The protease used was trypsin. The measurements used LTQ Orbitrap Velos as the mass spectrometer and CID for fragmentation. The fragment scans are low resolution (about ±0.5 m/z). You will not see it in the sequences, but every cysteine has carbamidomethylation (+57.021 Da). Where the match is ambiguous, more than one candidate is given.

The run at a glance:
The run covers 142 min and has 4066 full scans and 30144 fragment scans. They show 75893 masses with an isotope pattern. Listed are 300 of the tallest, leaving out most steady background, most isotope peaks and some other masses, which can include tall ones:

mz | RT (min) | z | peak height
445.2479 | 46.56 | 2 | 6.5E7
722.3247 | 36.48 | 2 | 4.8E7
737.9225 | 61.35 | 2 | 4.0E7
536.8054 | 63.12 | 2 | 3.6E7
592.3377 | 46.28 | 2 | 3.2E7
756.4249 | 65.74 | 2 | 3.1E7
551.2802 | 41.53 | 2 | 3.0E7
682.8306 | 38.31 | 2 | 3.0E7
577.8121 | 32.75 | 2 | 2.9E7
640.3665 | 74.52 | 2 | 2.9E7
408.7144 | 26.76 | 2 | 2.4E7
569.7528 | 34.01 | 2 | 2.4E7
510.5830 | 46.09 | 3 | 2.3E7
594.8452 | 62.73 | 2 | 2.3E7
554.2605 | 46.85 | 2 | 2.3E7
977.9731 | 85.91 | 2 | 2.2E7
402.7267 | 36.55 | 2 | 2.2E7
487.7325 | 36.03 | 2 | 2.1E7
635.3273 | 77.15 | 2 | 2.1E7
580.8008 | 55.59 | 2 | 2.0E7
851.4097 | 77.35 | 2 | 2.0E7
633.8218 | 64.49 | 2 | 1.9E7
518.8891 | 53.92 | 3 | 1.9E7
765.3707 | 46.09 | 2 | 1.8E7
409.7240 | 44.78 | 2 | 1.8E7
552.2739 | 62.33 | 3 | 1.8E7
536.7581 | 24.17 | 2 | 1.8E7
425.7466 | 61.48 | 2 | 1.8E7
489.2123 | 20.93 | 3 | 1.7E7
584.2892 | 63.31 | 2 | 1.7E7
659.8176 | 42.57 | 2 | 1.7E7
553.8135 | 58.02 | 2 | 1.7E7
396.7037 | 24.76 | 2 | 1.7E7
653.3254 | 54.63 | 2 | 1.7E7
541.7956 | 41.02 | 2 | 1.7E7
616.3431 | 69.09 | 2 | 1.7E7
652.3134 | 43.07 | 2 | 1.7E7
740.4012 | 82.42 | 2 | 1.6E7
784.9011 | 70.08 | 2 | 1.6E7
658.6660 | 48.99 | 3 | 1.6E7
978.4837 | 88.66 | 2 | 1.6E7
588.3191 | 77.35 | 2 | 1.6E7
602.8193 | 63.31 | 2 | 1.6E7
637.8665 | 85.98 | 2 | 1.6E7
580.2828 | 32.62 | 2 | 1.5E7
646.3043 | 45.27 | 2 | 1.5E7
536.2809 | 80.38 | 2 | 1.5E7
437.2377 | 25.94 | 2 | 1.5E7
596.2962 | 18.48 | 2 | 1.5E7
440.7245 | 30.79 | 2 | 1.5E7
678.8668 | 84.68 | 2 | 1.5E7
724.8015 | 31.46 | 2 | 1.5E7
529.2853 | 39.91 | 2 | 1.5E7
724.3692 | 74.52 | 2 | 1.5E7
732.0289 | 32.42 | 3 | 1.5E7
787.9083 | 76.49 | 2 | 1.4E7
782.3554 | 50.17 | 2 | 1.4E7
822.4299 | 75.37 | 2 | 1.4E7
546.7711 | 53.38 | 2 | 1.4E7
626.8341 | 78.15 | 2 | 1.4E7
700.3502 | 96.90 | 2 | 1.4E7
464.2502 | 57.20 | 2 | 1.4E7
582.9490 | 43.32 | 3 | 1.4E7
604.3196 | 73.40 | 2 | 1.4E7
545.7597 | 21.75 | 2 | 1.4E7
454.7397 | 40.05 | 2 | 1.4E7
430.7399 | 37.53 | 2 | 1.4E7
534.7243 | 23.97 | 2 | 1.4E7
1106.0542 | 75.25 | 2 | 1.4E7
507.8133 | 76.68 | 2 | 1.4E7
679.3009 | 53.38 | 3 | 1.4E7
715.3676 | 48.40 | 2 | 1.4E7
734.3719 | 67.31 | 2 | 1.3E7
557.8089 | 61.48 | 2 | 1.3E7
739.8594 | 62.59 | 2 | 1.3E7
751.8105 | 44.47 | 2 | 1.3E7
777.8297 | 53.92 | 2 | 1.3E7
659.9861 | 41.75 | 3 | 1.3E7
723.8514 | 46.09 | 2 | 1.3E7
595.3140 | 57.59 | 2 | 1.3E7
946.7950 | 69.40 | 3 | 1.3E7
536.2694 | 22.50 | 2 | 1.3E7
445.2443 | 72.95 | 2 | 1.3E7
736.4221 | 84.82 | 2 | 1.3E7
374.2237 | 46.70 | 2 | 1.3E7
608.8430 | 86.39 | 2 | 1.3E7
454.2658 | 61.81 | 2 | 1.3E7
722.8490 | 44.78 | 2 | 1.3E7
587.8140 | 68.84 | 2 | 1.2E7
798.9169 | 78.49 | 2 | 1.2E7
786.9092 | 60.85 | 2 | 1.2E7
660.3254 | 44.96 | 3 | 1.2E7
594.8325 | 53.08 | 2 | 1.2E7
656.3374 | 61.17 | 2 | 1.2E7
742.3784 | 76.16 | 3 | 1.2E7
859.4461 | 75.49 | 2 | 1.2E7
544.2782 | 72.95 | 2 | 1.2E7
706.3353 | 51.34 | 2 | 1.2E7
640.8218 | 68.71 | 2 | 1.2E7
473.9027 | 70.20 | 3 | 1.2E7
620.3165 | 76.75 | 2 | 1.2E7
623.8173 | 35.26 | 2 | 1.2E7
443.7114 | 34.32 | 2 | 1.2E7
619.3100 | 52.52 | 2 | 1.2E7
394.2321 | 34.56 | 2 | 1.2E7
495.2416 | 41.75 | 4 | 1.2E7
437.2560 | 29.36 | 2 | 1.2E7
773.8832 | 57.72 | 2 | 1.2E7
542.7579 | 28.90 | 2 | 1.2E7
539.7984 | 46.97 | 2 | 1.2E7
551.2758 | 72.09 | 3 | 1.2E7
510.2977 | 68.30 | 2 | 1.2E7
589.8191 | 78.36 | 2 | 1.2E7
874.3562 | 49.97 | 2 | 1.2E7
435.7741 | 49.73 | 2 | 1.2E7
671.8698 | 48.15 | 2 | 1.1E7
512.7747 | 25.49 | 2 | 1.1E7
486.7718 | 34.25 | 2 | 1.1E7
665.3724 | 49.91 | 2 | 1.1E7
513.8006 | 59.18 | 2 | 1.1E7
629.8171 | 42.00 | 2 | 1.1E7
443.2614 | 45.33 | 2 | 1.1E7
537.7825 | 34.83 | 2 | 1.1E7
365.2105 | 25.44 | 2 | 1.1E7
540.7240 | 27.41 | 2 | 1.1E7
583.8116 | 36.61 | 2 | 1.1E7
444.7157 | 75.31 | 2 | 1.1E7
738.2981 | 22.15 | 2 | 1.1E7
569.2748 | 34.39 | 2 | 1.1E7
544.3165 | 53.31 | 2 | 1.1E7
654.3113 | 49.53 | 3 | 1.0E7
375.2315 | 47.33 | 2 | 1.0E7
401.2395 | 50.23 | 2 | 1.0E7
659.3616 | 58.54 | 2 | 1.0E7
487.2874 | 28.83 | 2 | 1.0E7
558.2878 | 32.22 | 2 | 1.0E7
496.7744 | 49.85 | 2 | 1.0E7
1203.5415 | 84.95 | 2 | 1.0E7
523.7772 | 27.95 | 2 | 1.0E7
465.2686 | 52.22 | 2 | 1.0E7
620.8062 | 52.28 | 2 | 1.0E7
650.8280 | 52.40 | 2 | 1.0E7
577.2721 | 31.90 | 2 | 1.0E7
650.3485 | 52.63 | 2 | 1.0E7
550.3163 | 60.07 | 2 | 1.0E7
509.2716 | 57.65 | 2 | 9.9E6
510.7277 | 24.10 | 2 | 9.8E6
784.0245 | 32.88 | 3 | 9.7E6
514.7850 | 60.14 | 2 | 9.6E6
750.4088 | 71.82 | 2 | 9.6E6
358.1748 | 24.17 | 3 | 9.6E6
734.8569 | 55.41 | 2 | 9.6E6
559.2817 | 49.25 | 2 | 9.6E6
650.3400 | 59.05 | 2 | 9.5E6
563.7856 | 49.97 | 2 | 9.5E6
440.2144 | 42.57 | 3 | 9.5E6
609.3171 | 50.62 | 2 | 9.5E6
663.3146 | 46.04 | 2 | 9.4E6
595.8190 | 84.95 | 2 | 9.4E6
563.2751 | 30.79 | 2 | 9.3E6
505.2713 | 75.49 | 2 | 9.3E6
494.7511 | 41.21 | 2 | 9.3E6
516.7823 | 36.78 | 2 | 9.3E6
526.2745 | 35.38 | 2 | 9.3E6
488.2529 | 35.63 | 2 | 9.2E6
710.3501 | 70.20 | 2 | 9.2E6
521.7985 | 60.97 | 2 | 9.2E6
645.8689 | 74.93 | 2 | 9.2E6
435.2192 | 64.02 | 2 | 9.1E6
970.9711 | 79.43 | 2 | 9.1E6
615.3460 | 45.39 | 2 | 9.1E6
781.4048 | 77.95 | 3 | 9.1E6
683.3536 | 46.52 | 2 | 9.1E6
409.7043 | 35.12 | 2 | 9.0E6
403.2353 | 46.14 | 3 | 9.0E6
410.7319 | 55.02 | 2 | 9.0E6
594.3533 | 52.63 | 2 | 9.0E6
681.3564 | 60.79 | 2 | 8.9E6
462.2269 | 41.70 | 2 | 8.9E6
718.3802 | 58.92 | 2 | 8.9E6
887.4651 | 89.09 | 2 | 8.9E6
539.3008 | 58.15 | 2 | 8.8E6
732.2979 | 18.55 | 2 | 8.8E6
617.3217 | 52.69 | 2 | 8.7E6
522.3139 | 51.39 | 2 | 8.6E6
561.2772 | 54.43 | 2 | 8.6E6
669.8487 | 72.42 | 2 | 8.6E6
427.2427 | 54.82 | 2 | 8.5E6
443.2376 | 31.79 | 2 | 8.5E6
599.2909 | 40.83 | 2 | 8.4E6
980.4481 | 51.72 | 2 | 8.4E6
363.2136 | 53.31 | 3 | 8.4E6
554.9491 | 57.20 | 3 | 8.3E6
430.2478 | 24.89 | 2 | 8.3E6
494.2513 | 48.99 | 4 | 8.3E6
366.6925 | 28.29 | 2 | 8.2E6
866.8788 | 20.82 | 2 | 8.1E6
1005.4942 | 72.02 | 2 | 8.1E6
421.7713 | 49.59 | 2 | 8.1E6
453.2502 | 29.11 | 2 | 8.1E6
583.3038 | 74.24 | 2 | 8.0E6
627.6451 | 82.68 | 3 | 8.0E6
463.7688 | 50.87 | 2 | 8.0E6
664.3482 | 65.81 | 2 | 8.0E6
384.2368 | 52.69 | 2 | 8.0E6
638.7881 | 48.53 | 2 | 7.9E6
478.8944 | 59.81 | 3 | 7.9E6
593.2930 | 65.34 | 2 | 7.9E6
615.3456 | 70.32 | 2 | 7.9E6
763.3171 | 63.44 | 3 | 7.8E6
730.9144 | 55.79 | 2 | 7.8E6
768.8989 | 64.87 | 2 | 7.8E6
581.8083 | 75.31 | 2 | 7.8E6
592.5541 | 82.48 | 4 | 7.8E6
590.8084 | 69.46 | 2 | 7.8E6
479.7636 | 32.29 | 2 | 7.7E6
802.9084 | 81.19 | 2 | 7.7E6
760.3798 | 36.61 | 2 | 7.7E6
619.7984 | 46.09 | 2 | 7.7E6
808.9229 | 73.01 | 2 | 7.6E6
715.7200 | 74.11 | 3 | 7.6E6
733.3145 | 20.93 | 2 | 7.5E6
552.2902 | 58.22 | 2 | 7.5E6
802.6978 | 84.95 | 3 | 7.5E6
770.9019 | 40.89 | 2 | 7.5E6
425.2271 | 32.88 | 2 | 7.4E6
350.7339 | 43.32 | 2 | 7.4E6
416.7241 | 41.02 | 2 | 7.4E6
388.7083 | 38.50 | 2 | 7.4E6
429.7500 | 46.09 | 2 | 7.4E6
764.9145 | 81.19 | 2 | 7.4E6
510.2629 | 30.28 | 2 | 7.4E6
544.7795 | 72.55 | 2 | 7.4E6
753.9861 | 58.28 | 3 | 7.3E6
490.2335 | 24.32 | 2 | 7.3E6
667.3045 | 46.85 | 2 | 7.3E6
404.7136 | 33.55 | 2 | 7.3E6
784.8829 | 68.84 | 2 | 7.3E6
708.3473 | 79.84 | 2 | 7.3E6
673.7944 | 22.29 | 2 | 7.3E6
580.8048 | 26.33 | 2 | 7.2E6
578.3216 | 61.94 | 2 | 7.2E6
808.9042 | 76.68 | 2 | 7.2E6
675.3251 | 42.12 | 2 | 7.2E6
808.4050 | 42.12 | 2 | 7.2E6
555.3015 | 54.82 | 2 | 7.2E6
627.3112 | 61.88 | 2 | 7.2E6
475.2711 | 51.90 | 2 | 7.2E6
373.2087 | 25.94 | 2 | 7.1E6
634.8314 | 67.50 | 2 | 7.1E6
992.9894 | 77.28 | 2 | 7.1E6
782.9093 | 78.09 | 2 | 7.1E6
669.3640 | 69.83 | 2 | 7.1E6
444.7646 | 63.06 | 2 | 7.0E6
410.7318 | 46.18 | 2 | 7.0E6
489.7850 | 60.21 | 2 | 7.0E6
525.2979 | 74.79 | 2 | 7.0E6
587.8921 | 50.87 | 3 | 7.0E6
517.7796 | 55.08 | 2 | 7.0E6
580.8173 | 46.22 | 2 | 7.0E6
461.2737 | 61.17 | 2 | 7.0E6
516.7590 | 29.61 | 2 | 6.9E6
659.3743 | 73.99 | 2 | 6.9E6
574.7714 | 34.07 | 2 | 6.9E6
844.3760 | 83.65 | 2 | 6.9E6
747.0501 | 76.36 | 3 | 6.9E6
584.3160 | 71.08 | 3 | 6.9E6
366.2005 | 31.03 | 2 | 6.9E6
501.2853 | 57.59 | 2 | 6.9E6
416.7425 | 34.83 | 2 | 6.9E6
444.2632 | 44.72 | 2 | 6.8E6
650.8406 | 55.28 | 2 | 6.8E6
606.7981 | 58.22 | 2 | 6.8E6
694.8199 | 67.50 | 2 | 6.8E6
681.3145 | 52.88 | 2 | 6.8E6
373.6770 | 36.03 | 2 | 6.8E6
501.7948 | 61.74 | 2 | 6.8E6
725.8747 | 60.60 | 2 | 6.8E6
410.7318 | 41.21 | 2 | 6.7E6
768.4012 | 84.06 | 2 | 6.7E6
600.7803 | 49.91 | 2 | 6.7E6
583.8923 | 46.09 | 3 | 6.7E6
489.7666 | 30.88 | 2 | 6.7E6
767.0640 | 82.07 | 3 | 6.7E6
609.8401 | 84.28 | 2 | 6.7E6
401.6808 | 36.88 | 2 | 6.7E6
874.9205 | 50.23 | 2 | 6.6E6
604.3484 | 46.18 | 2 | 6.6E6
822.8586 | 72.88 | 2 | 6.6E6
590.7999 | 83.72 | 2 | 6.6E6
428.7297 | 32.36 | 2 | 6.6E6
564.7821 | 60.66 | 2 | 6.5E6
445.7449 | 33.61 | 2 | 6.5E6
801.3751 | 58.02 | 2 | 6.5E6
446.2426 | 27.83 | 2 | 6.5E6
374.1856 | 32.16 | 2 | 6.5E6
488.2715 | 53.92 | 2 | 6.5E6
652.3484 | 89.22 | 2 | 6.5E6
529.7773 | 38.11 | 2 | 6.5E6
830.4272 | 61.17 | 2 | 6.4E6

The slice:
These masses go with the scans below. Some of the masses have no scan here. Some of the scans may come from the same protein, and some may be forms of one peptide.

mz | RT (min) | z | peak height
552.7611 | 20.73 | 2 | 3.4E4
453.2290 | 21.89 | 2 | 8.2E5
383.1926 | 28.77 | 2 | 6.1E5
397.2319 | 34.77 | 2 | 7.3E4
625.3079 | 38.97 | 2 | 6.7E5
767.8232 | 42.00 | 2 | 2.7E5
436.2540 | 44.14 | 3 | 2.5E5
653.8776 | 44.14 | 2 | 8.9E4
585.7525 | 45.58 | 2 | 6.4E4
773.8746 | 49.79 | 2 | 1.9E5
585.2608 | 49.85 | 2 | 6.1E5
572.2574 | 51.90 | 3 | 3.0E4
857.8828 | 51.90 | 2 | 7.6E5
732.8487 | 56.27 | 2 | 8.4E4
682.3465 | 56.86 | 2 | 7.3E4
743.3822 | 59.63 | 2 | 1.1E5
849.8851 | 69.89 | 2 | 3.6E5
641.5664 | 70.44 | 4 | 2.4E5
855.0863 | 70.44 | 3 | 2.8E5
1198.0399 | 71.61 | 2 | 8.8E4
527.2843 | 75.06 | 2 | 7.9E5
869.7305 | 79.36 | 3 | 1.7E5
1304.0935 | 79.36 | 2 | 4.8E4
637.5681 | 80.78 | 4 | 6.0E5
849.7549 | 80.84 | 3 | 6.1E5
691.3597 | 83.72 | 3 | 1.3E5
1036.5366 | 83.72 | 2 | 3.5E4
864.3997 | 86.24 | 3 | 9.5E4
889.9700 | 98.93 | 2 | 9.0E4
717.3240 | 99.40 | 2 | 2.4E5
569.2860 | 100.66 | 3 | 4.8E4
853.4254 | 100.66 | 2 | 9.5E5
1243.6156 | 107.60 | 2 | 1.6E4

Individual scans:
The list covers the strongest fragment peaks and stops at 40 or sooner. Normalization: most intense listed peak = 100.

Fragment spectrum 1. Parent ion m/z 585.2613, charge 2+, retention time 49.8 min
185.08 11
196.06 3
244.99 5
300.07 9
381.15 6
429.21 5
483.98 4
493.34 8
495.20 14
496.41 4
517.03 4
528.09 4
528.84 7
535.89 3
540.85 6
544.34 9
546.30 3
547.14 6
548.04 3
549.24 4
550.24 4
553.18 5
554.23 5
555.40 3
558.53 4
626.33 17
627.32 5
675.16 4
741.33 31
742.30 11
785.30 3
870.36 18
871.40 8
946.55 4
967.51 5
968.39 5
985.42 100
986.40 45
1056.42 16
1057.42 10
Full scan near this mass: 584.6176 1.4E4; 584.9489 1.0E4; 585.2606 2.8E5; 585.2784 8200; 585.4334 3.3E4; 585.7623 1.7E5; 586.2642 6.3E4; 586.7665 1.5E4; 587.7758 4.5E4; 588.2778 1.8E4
Ranking:
  LADEDMNSFK 99%
Peak labels: b2 (185.08), b3 (300.07), y3 (381.15), b4 (429.21), y8^2 (493.34), y4 (495.20), y9^2 (528.84), b5 (544.34), y5 (626.33), y5 M+1 (627.32), b6 (675.16), y6 (741.33), y6 M+1 (742.30), y7 (870.36), y7 M+1 (871.40), y8-H2O (967.51), y8-NH3 (968.39), y8 (985.42), y8 M+1 (986.40), y9 (1056.42), y9 M+1 (1057.42)

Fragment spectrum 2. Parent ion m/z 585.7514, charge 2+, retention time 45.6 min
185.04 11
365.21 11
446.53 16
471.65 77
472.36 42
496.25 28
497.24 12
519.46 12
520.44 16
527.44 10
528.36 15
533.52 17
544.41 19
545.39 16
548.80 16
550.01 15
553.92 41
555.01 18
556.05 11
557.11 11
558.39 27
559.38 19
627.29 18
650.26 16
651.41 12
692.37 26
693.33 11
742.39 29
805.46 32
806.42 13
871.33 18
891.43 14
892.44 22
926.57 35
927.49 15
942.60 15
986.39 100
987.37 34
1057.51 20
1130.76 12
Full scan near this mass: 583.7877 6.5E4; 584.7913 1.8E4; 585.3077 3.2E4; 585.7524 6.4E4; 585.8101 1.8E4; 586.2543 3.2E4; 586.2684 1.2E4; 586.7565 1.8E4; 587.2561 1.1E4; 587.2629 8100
Ranking:
  LADEDMN(+0.98)SFK 90%
Peak labels: b2 (185.04), y4 (496.25), y4 M+1 (497.24), y5 (627.29), y6 (742.39), y7 (871.33), y8 (986.39), y8 M+1 (987.37), y9 (1057.51)

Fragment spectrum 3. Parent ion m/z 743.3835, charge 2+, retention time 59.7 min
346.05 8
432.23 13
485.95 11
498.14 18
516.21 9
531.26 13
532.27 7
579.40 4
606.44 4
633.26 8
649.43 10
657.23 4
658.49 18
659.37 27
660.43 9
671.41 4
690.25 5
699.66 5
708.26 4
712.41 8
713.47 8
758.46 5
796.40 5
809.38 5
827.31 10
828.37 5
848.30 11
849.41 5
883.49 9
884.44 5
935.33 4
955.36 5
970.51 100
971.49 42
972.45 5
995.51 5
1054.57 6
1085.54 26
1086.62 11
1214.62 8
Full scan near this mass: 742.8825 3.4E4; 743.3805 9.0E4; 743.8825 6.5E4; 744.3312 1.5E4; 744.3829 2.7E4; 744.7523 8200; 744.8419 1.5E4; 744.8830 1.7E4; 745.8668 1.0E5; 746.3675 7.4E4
Ranking:
  GLTEDPDVQVSGIR 99%
Peak labels: y4 (432.23), y9^2 (485.95), b5-H2O (498.14), b5 (516.21), y5 (531.26), y12-H2O^2 (649.43), y12^2 (658.49), y6 (659.37), y6 M+1 (660.43), y7 (758.46), b8-H2O (809.38), b8 (827.31), b8 M+1 (828.37), b9 (955.36), y9 (970.51), y9 M+1 (971.49), b10 (1054.57), y10 (1085.54), y10 M+1 (1086.62), y11 (1214.62)

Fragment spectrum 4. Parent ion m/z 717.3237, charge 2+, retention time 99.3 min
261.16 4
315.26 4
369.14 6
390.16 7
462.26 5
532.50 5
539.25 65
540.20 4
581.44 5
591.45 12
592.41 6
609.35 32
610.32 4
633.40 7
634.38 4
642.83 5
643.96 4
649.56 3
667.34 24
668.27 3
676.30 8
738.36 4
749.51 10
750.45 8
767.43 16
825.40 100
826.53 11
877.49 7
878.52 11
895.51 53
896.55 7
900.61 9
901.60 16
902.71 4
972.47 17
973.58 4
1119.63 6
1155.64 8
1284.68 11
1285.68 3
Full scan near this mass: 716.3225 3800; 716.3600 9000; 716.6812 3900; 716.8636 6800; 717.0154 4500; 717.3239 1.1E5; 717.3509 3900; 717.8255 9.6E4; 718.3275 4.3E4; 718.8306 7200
Ranking:
  NSLFFSAQPYEM 99%
Peak labels: y2-H2O (261.16), b3 (315.26), b4 (462.26), y4 (539.25), y4 M+1 (540.20), a5 (581.44), b5-H2O (591.45), b5 (609.35), b5 M+1 (610.32), y5 (667.34), y5 M+1 (668.27), y6 (738.36), b7-H2O (749.51), b7 (767.43), y7 (825.40), y7 M+1 (826.53), b8-H2O (877.49), b8-NH3 (878.52), b8 (895.51), b8 M+1 (896.55), y8 (972.47), y8 M+1 (973.58), y9 (1119.63), b10 (1155.64), b11 (1284.68), b11 M+1 (1285.68)

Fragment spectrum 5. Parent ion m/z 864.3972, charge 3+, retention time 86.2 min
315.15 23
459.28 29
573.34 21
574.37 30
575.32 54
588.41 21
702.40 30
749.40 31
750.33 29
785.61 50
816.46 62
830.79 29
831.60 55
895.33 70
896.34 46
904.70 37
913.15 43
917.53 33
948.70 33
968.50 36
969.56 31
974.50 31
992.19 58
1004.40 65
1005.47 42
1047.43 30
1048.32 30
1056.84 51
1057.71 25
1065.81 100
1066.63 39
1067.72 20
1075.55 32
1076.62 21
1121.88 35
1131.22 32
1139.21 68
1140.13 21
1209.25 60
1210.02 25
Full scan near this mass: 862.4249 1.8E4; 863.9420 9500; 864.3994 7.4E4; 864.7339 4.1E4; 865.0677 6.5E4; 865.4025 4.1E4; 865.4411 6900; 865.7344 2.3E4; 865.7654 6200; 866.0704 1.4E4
Ranking:
  NSLFFSAQPYEMTASTNNEGNLR 99%
Peak labels: b3 (315.15), y4 (459.28), y5 (588.41), y6 (702.40), b14-H2O^2 (785.61), y7 (816.46), b8 (895.33), b8 M+1 (896.34), y16^2 (913.15), y8 (917.53), y17^2 (948.70), b9-H2O (974.50), y18^2 (992.19), y9 (1004.40), y9 M+1 (1005.47), y19^2 (1065.81), y10 (1075.55), y10 M+1 (1076.62), y20^2 (1139.21), b22^2 (1209.25)

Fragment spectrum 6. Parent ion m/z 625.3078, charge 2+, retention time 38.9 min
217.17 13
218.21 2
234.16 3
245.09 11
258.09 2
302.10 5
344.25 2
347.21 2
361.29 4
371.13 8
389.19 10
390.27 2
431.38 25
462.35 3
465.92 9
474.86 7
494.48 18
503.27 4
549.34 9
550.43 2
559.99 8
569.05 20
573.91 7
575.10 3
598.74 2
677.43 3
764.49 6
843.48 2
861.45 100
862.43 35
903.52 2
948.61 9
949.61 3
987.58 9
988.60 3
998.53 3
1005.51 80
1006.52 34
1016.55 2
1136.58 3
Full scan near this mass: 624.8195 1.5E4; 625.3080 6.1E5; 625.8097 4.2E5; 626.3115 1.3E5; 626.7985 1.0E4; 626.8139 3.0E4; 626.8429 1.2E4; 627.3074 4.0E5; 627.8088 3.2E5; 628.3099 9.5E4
Ranking:
  LMGSPSQSDISK 99%
Peak labels: a2 or y2-NH3 (217.17), y2 (234.16), b2 (245.09), b3 (302.10), y3 (347.21), a4 (361.29), b4-H2O (371.13), b4 (389.19), b4 M+1 (390.27), y8^2 (431.38), y4 (462.35), y9-H2O^2 (465.92), y9^2 (474.86), y10-H2O^2 (494.48), y10^2 (503.27), y5 (549.34), y5 M+1 (550.43), y11^2 (569.05), y6 (677.43), y7 (764.49), y8-H2O (843.48), y8 (861.45), y8 M+1 (862.43), b9 (903.52), y9 (948.61), y9 M+1 (949.61), y10-H2O (987.58), y10-H2O M+1 (988.60), b10-H2O (998.53), y10 (1005.51), y10 M+1 (1006.52), b10 (1016.55), y11 (1136.58)

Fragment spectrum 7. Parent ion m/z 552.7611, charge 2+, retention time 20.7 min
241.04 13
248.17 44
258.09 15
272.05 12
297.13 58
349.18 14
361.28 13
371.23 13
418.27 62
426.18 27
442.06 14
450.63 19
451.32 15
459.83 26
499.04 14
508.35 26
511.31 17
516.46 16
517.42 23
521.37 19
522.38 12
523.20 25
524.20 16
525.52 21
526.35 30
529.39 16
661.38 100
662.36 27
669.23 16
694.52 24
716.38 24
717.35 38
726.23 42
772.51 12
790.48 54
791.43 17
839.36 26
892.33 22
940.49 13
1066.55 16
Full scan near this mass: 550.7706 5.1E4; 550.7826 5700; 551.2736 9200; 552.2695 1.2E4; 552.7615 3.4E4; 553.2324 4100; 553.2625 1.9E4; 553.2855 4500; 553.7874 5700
Ranking:
  EGQEDQGLTK 95%
Peak labels: y2 (248.17), b3-H2O (297.13), y3 (361.28), y4 (418.27), b4-H2O (426.18), y8^2 (459.83), y5-NH3 (529.39), y6 (661.38), y6 M+1 (662.36), b6-H2O (669.23), b7-H2O (726.23), y7 (790.48), y7 M+1 (791.43), b8-H2O (839.36), b9-H2O (940.49)

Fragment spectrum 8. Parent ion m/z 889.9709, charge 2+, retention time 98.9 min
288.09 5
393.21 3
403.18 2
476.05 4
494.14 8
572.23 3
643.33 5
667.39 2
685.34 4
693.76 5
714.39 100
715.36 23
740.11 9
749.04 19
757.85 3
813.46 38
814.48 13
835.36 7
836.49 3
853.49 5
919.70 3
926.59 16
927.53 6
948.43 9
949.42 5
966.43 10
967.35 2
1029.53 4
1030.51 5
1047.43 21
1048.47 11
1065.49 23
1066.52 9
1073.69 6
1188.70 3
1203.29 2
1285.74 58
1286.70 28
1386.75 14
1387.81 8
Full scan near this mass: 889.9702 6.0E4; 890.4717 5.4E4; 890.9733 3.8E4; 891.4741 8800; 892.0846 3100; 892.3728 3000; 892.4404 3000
Ranking:
  TYQTPDFIVPLTDLR 99%
Peak labels: y2 (288.09), b3 (393.21), y3 (403.18), b4 (494.14), y11^2 (643.33), y6 (714.39), y6 M+1 (715.36), y13-H2O^2 (749.04), y13^2 (757.85), y7 (813.46), y7 M+1 (814.48), b7-H2O (835.36), b7-H2O M+1 (836.49), b7 (853.49), y8 (926.59), y8 M+1 (927.53), b8-H2O (948.43), b8 (966.43), b8 M+1 (967.35), b9-H2O (1047.43), b9 (1065.49), b9 M+1 (1066.52), y9 (1073.69), y10 (1188.70), y11 (1285.74), y11 M+1 (1286.70), y12 (1386.75), y12 M+1 (1387.81)

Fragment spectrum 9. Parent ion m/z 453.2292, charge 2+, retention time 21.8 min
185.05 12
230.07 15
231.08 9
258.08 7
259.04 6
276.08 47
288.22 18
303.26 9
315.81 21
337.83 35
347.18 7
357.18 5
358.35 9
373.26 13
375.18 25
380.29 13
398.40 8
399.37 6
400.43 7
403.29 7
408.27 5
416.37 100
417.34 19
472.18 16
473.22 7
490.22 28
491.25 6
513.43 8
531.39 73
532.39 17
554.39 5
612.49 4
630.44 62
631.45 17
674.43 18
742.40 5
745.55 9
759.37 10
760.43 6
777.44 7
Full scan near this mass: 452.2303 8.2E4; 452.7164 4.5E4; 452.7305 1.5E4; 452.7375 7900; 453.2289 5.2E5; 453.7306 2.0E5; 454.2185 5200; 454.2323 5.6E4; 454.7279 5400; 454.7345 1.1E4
Ranking:
  CDVDIRK 90%
Peak labels: b2-H2O (258.08), b2 (276.08), y2 (303.26), y5^2 (315.81), a3 (347.18), b3-H2O (357.18), y6^2 (373.26), b3 (375.18), b6^2 (380.29), y3-H2O (398.40), y3 (416.37), y3 M+1 (417.34), b4-H2O (472.18), b4 (490.22), b4 M+1 (491.25), y4-H2O (513.43), y4 (531.39), y4 M+1 (532.39), y5-H2O (612.49), y5 (630.44), y5 M+1 (631.45), b6-NH3 (742.40), y6 (745.55), b6 (759.37), b6 M+1 (760.43)

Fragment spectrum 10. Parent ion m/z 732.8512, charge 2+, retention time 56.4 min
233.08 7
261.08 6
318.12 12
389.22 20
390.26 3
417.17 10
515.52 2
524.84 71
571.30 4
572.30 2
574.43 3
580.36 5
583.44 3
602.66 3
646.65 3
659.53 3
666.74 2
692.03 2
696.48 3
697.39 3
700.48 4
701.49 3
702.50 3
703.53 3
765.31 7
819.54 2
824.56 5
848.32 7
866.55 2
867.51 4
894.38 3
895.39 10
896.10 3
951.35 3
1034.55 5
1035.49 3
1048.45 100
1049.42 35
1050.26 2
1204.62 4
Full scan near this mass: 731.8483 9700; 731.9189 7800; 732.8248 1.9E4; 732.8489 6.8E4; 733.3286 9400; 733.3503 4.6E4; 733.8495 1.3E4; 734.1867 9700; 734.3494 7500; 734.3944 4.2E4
Ranking:
  FLGVPGEGQGCTSR 99%
Peak labels: a2 (233.08), b2 (261.08), b3 (318.12), a4 (389.22), b4 (417.17), y10^2 (524.84), b6 (571.30), y11^2 (574.43), y5 (580.36), y13^2 (659.53), b7 (700.48), y7 (765.31), b9-H2O (867.51), y8 (894.38), y9 (951.35), y10 (1048.45), y10 M+1 (1049.42), y12 (1204.62)

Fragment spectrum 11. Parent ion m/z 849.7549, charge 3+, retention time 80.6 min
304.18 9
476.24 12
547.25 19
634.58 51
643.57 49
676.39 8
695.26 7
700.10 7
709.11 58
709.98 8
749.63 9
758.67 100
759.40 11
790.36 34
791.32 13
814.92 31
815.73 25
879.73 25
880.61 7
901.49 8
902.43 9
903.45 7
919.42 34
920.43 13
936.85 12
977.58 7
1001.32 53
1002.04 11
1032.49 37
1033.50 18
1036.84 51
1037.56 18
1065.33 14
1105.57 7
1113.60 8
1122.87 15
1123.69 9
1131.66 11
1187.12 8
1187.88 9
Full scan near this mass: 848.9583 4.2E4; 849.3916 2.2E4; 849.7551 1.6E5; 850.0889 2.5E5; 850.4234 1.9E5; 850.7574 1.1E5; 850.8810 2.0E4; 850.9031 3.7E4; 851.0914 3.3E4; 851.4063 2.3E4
Ranking:
  SLDHHIVTPLTAMVIENEAGDER 99%
Peak labels: y2 (304.18), y4 (476.24), y5 (547.25), b12-H2O^2 (634.58), b12^2 (643.57), y6 (676.39), b13-H2O^2 (700.10), b13^2 (709.11), b14-H2O^2 (749.63), b14^2 (758.67), y7 (790.36), y7 M+1 (791.32), b15^2 (814.92), b16^2 (879.73), y8-H2O (901.49), y8-NH3 (902.43), y8 (919.42), y8 M+1 (920.43), b17^2 (936.85), b18^2 (1001.32), y9 (1032.49), y9 M+1 (1033.50), b19^2 (1036.84), b20^2 (1065.33), b21^2 (1122.87), y10 (1131.66), b22^2 (1187.12)

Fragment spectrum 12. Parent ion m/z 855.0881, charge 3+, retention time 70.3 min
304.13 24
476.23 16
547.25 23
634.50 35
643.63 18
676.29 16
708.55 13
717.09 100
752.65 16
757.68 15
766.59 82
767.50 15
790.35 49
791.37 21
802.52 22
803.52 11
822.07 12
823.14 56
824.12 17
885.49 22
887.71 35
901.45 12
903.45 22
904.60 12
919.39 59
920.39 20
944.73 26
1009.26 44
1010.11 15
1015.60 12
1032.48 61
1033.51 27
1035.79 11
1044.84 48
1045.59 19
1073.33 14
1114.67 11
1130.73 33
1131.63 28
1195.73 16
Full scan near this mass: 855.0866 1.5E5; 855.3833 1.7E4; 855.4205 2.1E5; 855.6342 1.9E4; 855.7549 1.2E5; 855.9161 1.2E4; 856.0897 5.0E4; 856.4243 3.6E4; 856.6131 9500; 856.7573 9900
Relative to scan 11, this peptide measures about 16.00 Da heavier. The peaks in common include that scan's b12^2, y2, y4, y5, y6, y7, y8 and y9. Shifted by that mass, divided by the ion's charge: scan 11's b13^2 to 717.09, b14^2 to 766.59, b15^2 to 823.14, b16^2 to 887.71, b17^2 to 944.73.
Ranking:
  SLDHHIVTPLTAM(+15.99)VIENEAGDER 85%
  SLDHHIVTP(+15.99)LTAMVIENEAGDER 15%
Peak labels under the best match: y2 (304.13), y4 (476.23), y5 (547.25), b12-H2O^2 (634.50), b12^2 (643.63), y6 (676.29), b13^2 (717.09), b14-H2O^2 (757.68), b14^2 (766.59), y7 (790.35), y7 M+1 (791.37), b7 (802.52), b7 M+1 (803.52), y15-H2O^2 (822.07), b15^2 (823.14), b8-H2O (885.49), b16^2 (887.71), y8-H2O (901.45), b8 (903.45), b8 M+1 (904.60), y8 (919.39), y8 M+1 (920.39), b17^2 (944.73), b18^2 (1009.26), y9 (1032.48), y9 M+1 (1033.51), b19^2 (1044.84), b20^2 (1073.33), b21^2 (1130.73)

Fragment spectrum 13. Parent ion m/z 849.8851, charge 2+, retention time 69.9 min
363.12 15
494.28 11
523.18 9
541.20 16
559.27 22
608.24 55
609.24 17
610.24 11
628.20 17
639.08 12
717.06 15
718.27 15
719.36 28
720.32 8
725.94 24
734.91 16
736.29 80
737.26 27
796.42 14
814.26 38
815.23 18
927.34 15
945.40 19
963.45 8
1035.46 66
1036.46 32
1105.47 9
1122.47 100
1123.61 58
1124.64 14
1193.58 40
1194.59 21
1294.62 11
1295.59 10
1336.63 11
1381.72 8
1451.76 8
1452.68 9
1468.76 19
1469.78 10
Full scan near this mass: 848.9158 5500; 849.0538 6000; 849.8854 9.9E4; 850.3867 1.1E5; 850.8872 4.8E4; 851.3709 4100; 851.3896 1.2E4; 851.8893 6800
Ranking:
  TESSTASWIQNMDTK 99%
Peak labels: y3 (363.12), y4 (494.28), b6-H2O (559.27), y5 (608.24), y5 M+1 (609.24), y6-H2O (718.27), y6-NH3 (719.36), y6-NH3 M+1 (720.32), y13-H2O^2 (725.94), y13^2 (734.91), y6 (736.29), y6 M+1 (737.26), b9-H2O (945.40), b9 (963.45), y8 (1035.46), y8 M+1 (1036.46), y9-NH3 (1105.47), y9 (1122.47), y9 M+1 (1123.61), y10 (1193.58), y10 M+1 (1194.59), y11 (1294.62), y11 M+1 (1295.59), b12 (1336.63), y12 (1381.72), y13 (1468.76), y13 M+1 (1469.78)

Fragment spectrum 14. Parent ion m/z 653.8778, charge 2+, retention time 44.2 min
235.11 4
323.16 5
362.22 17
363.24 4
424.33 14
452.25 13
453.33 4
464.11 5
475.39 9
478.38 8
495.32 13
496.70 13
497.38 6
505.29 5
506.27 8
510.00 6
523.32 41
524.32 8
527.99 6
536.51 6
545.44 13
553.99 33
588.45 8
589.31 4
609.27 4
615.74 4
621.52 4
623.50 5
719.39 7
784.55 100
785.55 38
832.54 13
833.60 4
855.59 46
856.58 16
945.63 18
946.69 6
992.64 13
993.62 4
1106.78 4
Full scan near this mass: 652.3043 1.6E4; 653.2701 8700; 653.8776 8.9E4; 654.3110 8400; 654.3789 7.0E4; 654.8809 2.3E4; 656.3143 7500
Ranking:
  SLNHAPVLISQK 99%
Peak labels: y3 (362.22), y3 M+1 (363.24), a4 (424.33), b4 (452.25), b4 M+1 (453.33), y4 (475.39), a5 (495.32), y9^2 (496.70), b5-H2O (505.29), b5-NH3 (506.27), b5 (523.32), b5 M+1 (524.32), y10^2 (553.99), y5 (588.45), b7 (719.39), y7 (784.55), y7 M+1 (785.55), b8 (832.54), b8 M+1 (833.60), y8 (855.59), y8 M+1 (856.58), b9 (945.63), b9 M+1 (946.69), y9 (992.64), y9 M+1 (993.62), y10 (1106.78)

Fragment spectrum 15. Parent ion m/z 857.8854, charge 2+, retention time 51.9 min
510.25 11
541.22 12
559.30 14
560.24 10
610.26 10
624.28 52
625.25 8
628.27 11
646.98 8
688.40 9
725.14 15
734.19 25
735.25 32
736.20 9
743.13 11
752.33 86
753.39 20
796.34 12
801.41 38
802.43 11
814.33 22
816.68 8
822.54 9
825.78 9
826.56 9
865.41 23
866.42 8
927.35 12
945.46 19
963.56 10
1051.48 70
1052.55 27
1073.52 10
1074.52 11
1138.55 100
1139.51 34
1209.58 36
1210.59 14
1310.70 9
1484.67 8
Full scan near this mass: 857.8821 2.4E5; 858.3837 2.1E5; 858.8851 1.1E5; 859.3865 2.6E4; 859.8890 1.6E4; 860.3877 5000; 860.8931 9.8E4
Against scan 13, this peptide measures about 16.00 Da heavier. The peaks in common include scan 13's b9. Moved by the same mass: that scan's y4 to 510.25, y5 to 624.28, y6 to 752.33, y8 to 1051.48, y9 to 1138.55.
Ranking:
  TESSTASWIQNM(+15.99)DTK 99%
Peak labels: y4 (510.25), b6-H2O (559.30), y5 (624.28), y5 M+1 (625.25), y11-H2O^2 (646.98), y13^2 (743.13), y6 (752.33), y6 M+1 (753.39), y7 (865.41), y7 M+1 (866.42), b9-H2O (945.46), b9 (963.56), y8 (1051.48), y8 M+1 (1052.55), b10-H2O (1073.52), b10-NH3 (1074.52), y9 (1138.55), y9 M+1 (1139.51), y10 (1209.58), y10 M+1 (1210.59), y11 (1310.70), y13 (1484.67)

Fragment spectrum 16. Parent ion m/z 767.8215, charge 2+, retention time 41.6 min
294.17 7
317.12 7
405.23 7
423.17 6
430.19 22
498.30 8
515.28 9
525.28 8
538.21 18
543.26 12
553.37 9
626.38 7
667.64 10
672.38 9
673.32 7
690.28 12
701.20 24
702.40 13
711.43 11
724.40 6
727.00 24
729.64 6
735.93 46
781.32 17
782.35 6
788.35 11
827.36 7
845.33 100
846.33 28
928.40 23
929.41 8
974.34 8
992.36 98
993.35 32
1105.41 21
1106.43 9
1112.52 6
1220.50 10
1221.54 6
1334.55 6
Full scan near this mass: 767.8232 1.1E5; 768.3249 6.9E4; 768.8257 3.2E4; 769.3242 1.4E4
Ranking:
  LSNDIM(+15.99)GSYDEM(+15.99)K 99%
Peak labels: y2 (294.17), y3-H2O (405.23), y3 (423.17), b4 (430.19), a5 (515.28), b5-H2O (525.28), y4 (538.21), b5 (543.26), y9^2 (553.37), y11^2 (667.64), b6-H2O (672.38), b6 (690.28), y5 (701.20), y5 M+1 (702.40), y12^2 (711.43), y6 (788.35), y7-H2O (827.36), y7 (845.33), y7 M+1 (846.33), y8-H2O (974.34), y8 (992.36), y8 M+1 (993.35), y9 (1105.41), y9 M+1 (1106.43), b10 (1112.52), y10 (1220.50), y10 M+1 (1221.54), y11 (1334.55)

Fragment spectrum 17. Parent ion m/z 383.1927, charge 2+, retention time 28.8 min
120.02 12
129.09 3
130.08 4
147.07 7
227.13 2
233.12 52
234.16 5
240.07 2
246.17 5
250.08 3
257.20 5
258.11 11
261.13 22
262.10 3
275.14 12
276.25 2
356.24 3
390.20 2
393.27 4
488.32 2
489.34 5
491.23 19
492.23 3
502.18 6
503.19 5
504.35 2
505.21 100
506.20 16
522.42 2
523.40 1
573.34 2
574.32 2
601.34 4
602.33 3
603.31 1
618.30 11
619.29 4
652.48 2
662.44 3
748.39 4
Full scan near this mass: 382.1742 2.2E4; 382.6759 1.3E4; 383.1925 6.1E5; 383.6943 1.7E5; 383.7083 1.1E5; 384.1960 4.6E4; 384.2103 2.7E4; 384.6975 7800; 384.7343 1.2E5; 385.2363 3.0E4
Ranking:
  M(+15.99)LDGSVK 85%
Peak labels: a1 (120.02), y1-H2O (129.09), y1-NH3 (130.08), y1 (147.07), a2 (233.12), y2 (246.17), b2 (261.13), y4 (390.20), b5-H2O (502.18), y5 (505.21), y5 M+1 (506.20), y6 (618.30), b6 (619.29)

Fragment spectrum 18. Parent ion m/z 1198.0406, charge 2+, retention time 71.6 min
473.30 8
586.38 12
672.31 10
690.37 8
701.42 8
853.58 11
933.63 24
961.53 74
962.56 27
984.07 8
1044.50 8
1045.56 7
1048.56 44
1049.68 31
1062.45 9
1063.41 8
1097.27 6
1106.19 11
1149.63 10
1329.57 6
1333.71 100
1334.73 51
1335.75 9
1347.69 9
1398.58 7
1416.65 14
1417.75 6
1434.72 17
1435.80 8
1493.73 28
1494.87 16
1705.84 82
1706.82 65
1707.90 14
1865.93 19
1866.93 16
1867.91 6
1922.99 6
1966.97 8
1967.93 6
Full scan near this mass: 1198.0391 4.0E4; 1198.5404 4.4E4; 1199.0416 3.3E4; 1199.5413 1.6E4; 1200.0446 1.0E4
Ranking:
  AIIMTCPDCPSTSPYDLSNPR 99%
Peak labels: y4 (473.30), y5 (586.38), b6-H2O (672.31), b6 (690.37), y6 (701.42), y15^2 (853.58), y16^2 (933.63), y8 (961.53), y8 M+1 (962.56), y17^2 (984.07), b9-H2O (1044.50), b9-H2O M+1 (1045.56), y9 (1048.56), y9 M+1 (1049.68), b9 (1062.45), y19-H2O^2 (1097.27), y19^2 (1106.19), y10 (1149.63), b12-H2O (1329.57), y12 (1333.71), y12 M+1 (1334.73), b12 (1347.69), b13-H2O (1416.65), b13-H2O M+1 (1417.75), b13 (1434.72), b13 M+1 (1435.80), y13 (1493.73), y13 M+1 (1494.87), y15 (1705.84), y15 M+1 (1706.82), y16 (1865.93), y16 M+1 (1866.93), b17 (1922.99), y17 (1966.97), y17 M+1 (1967.93)

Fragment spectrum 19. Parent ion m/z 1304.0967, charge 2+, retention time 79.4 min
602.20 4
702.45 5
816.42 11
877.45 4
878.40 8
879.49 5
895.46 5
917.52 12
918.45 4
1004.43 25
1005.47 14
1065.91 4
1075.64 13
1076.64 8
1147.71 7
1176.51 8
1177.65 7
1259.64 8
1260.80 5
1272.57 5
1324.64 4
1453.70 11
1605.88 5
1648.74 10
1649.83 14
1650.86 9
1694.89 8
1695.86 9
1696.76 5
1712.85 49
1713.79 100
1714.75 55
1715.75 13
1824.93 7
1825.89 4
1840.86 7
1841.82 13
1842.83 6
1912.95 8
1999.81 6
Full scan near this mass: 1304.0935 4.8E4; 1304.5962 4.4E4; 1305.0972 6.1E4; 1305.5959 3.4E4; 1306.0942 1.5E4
Compared with scan 5, the neutral mass is about 16.01 Da heavier. The peaks in common include that scan's b8, y6, y7, y8, y9 and y10.
Ranking:
  NSLFFSAQPYEM(+15.99)TASTNNEGNLR 90%
Peak labels: y6 (702.45), y7 (816.42), b8-H2O (877.45), b8-NH3 (878.40), b8-NH3 M+1 (879.49), b8 (895.46), y8 (917.52), y8 M+1 (918.45), y9 (1004.43), y9 M+1 (1005.47), y10 (1075.64), y10 M+1 (1076.64), y11 (1176.51), y11 M+1 (1177.65), y15-H2O (1694.89), y15-NH3 (1695.86), y15-NH3 M+1 (1696.76), y15 (1712.85), y16 (1840.86)

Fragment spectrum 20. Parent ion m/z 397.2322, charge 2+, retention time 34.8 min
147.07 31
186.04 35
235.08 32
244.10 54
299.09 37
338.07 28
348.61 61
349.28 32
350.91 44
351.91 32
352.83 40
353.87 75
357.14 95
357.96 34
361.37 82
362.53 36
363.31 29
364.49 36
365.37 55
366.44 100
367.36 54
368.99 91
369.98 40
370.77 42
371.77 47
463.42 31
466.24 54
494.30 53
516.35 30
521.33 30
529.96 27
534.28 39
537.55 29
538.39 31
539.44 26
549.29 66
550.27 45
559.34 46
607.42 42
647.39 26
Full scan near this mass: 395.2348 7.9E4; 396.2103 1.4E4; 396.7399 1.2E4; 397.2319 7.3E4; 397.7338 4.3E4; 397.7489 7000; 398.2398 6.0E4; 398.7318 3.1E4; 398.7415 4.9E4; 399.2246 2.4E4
Ranking:
  EGLHLPK 80%
Peak labels: y1 (147.07), y2 (244.10), y3 (357.14), y4 (494.30), y5 (607.42), b6 or y6-NH3 (647.39)

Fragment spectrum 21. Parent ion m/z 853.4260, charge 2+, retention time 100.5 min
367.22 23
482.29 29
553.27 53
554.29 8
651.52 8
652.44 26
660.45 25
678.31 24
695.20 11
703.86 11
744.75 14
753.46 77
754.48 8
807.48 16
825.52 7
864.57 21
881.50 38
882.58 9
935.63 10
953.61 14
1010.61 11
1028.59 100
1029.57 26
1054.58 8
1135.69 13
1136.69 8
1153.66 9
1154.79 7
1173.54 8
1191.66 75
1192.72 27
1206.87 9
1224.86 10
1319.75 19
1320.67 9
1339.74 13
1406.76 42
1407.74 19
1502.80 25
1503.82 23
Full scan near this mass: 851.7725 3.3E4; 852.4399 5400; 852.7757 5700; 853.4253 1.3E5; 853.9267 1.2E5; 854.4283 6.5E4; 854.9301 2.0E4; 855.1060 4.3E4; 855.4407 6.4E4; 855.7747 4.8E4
Ranking:
  SLVSQYFQTVADYGK 99%
Peak labels: y3 (367.22), y4 (482.29), y5 (553.27), y5 M+1 (554.29), y11-H2O^2 (651.52), y6 (652.44), b6-H2O (660.45), b6 (678.31), y12^2 (703.86), y7 (753.46), y7 M+1 (754.48), b7-H2O (807.48), b7 (825.52), y8-NH3 (864.57), y8 (881.50), y8 M+1 (882.58), b8-H2O (935.63), b8 (953.61), y9-H2O (1010.61), y9 (1028.59), y9 M+1 (1029.57), b9 (1054.58), b10-H2O (1135.69), b10 (1153.66), b10 M+1 (1154.79), y10-H2O (1173.54), y10 (1191.66), y10 M+1 (1192.72), y11 (1319.75), y11 M+1 (1320.67), b12 (1339.74), y12 (1406.76), y12 M+1 (1407.74), b13 (1502.80), b13 M+1 (1503.82)

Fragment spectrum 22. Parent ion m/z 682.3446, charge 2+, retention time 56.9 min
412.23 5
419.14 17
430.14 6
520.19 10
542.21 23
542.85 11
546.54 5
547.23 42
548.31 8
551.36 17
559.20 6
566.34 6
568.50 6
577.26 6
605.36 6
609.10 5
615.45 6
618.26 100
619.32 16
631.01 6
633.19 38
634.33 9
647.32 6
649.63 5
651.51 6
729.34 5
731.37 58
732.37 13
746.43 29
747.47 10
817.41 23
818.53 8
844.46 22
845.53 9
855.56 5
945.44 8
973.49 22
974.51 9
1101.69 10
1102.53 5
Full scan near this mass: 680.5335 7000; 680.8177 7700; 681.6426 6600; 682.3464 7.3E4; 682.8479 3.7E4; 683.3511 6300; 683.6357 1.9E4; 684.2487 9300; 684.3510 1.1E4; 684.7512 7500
Ranking:
  VYQELLAQEDR 99%
Peak labels: y3 (419.14), b4 (520.19), y9-H2O^2 (542.21), y4 (547.23), y4 M+1 (548.31), y9^2 (551.36), a5 (605.36), y5 (618.26), y5 M+1 (619.32), b5 or y10^2 (633.19), b6-NH3 (729.34), y6 (731.37), y6 M+1 (732.37), b6 (746.43), b6 M+1 (747.47), b7 (817.41), b7 M+1 (818.53), y7 (844.46), y7 M+1 (845.53), b8 (945.44), y8 (973.49), y8 M+1 (974.51), y9 (1101.69), y9 M+1 (1102.53)

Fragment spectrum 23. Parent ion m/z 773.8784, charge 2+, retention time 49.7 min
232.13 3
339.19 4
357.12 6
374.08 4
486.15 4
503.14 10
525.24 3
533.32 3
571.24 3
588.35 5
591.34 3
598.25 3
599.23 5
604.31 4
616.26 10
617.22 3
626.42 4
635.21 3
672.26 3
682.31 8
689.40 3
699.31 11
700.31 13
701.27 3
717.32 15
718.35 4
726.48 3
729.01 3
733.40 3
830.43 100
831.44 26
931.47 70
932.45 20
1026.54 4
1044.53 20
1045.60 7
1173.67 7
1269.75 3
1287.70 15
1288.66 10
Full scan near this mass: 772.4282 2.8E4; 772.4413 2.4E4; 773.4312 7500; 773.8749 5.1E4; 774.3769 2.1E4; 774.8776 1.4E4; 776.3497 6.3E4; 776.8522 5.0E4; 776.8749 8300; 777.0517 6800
Ranking:
  CVNELTPEASEAVK 99%
Peak labels: a2 (232.13), b3-NH3 (357.12), b3 (374.08), b4-NH3 (486.15), b4 (503.14), y5 (533.32), a5 (588.35), b5-H2O (598.25), b5-NH3 (599.23), y6 (604.31), b5 (616.26), b5 M+1 (617.22), a6 (689.40), b6-H2O (699.31), b6-NH3 (700.31), b6-NH3 M+1 (701.27), b6 (717.32), b6 M+1 (718.35), y7 (733.40), y8 (830.43), y8 M+1 (831.44), y9 (931.47), y9 M+1 (932.45), y10-H2O (1026.54), y10 (1044.53), y10 M+1 (1045.60), y11 (1173.67), y12-H2O (1269.75), y12 (1287.70), y12 M+1 (1288.66)

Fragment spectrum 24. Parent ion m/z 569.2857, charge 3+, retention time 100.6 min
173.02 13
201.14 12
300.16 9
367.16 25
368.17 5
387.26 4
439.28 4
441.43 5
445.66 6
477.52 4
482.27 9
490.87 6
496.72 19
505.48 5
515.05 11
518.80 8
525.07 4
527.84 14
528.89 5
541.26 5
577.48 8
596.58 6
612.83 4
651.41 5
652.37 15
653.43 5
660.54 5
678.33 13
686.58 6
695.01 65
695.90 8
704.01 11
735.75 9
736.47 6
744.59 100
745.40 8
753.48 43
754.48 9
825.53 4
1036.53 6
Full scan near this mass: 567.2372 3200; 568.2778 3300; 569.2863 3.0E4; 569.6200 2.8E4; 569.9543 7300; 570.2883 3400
The same neutral mass as scan 21, at another charge and at about the same time. Recurring here: scan 21's b6, b7, y3, y4, y6 and y12^2.
Ranking:
  SLVSQYFQTVADYGK 99%
Peak labels: b2 (201.14), b3 (300.16), y3 (367.16), b4 (387.26), y8^2 (441.43), b8^2 (477.52), y4 (482.27), y9^2 (515.05), b9-H2O^2 (518.80), b9^2 (527.84), b10^2 (577.48), y10^2 (596.58), b11^2 (612.83), y11-H2O^2 (651.41), y6 (652.37), y6 M+1 (653.43), y11^2 (660.54), b6 (678.33), y12-H2O^2 (695.01), y12^2 (704.01), y13-H2O^2 (744.59), y13^2 or y7 (753.48), b7 (825.53), b9-H2O (1036.53)

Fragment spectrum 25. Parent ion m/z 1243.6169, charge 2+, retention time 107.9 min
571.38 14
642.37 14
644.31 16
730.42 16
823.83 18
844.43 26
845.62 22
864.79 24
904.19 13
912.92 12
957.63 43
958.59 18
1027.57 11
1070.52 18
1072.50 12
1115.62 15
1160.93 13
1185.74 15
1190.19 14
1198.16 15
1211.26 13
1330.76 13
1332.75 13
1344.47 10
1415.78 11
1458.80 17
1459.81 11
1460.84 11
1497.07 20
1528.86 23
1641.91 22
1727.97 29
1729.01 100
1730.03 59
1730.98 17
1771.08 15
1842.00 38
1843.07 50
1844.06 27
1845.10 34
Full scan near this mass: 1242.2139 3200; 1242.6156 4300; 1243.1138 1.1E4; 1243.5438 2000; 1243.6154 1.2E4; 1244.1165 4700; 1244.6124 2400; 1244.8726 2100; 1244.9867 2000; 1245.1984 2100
Ranking:
  DALQDVDPATQ(+0.98)M(+15.99)LLLNCLYFK with an M+1 precursor 70%
  DALQ(+0.98)DVDPATQM(+15.99)LLLNCLYFK with an M+1 precursor 10%
  DALQDVDPATQM(+15.99)LLLNCLYFK with an M+2 precursor 5%
Peak labels under the best match: b6 (642.37), y5 (730.42), y6 (844.43), y7 (957.63), y7 M+1 (958.59), y20^2 (1185.74), y10 (1330.76), b13 (1415.78), y11 (1459.81), y11 M+1 (1460.84), b14 (1528.86), b15 (1641.91), a16 (1727.97), y14 (1729.01), y14 M+1 (1730.03)

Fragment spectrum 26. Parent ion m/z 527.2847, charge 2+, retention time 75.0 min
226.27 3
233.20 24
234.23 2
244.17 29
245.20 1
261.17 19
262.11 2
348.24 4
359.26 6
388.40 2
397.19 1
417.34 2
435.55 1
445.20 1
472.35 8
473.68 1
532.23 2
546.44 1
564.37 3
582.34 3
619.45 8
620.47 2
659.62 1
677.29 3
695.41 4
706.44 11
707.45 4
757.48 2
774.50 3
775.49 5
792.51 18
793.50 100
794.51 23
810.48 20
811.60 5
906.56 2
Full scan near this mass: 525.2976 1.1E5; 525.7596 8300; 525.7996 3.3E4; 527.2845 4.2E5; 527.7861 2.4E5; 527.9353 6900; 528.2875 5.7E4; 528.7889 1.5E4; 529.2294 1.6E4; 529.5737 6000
Ranking:
  FLSSFIDPK 99%
Peak labels: y2-H2O (226.27), a2 (233.20), y2 (244.17), b2 (261.17), b3 (348.24), y3 (359.26), y7-H2O^2 (388.40), y4 (472.35), b5-H2O (564.37), b5 (582.34), y5 (619.45), y5 M+1 (620.47), b6-H2O (677.29), b6 (695.41), y6 (706.44), y6 M+1 (707.45), y7-H2O (775.49), b7-H2O (792.51), y7 (793.50), y7 M+1 (794.51), b7 (810.48), b7 M+1 (811.60), y8 (906.56)

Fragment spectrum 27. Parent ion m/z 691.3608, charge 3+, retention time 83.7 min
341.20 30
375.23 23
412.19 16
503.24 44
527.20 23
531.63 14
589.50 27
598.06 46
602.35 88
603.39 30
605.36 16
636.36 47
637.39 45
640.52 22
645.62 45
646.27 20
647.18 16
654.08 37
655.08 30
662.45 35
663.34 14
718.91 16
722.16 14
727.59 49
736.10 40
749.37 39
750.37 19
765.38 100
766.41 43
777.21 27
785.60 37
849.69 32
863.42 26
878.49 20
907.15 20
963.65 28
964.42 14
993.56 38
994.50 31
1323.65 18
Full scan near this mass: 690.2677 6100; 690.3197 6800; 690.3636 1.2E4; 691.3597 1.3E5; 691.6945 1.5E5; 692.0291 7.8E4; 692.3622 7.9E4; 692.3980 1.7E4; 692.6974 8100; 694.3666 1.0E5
Ranking:
  SHIANILNSEDLYVQDLK 99%
Peak labels: y3 (375.23), y4 (503.24), b10-H2O^2 or b10-NH3^2 (531.63), b11^2 (598.06), y5 (602.35), y5 M+1 (603.39), y10^2 (605.36), b6 (636.36), y11^2 (662.45), y12^2 (718.91), b13^2 (736.10), b7 (749.37), b7 M+1 (750.37), y6 (765.38), y6 M+1 (766.41), b14^2 (785.60), b15^2 (849.69), b8 (863.42), y7 (878.49), b16^2 (907.15), b17^2 (963.65), y8 (993.56), y11 (1323.65)

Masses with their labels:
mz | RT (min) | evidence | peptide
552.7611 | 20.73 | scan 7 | EGQEDQGLTK
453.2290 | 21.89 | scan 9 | CDVDIRK
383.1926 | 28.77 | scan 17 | M(+15.99)LDGSVK
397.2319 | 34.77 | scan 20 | EGLHLPK (uncertain)
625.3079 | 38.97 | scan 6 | LMGSPSQSDISK
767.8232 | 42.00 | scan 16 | LSNDIM(+15.99)GSYDEM(+15.99)K
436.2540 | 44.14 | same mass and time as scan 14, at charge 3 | SLNHAPVLISQK
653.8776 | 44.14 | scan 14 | SLNHAPVLISQK
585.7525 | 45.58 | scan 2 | LADEDMN(+0.98)SFK
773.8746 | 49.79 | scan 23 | CVNELTPEASEAVK
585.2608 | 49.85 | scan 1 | LADEDMNSFK
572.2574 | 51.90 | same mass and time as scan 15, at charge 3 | TESSTASWIQNM(+15.99)DTK
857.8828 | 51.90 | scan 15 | TESSTASWIQNM(+15.99)DTK
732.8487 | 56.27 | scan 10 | FLGVPGEGQGCTSR
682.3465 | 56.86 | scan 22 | VYQELLAQEDR
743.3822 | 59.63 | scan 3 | GLTEDPDVQVSGIR
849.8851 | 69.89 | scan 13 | TESSTASWIQNMDTK
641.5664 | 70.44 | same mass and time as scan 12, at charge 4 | SLDHHIVTPLTAM(+15.99)VIENEAGDER (site uncertain)
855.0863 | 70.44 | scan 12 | SLDHHIVTPLTAM(+15.99)VIENEAGDER (site uncertain)
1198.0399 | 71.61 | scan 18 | AIIMTCPDCPSTSPYDLSNPR
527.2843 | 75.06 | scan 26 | FLSSFIDPK
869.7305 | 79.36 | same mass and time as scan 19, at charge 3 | NSLFFSAQPYEM(+15.99)TASTNNEGNLR
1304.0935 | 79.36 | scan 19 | NSLFFSAQPYEM(+15.99)TASTNNEGNLR
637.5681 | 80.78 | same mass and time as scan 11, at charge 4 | SLDHHIVTPLTAMVIENEAGDER
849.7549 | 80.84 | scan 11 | SLDHHIVTPLTAMVIENEAGDER
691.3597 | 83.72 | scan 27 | SHIANILNSEDLYVQDLK
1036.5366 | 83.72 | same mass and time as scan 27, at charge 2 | SHIANILNSEDLYVQDLK
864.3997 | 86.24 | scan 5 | NSLFFSAQPYEMTASTNNEGNLR
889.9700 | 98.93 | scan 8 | TYQTPDFIVPLTDLR
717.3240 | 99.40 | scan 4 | NSLFFSAQPYEM
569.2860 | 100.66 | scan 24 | SLVSQYFQTVADYGK
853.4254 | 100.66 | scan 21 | SLVSQYFQTVADYGK
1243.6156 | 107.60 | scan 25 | DALQDVDPATQ(+0.98)M(+15.99)LLLNCLYFK with an M+1 precursor (uncertain)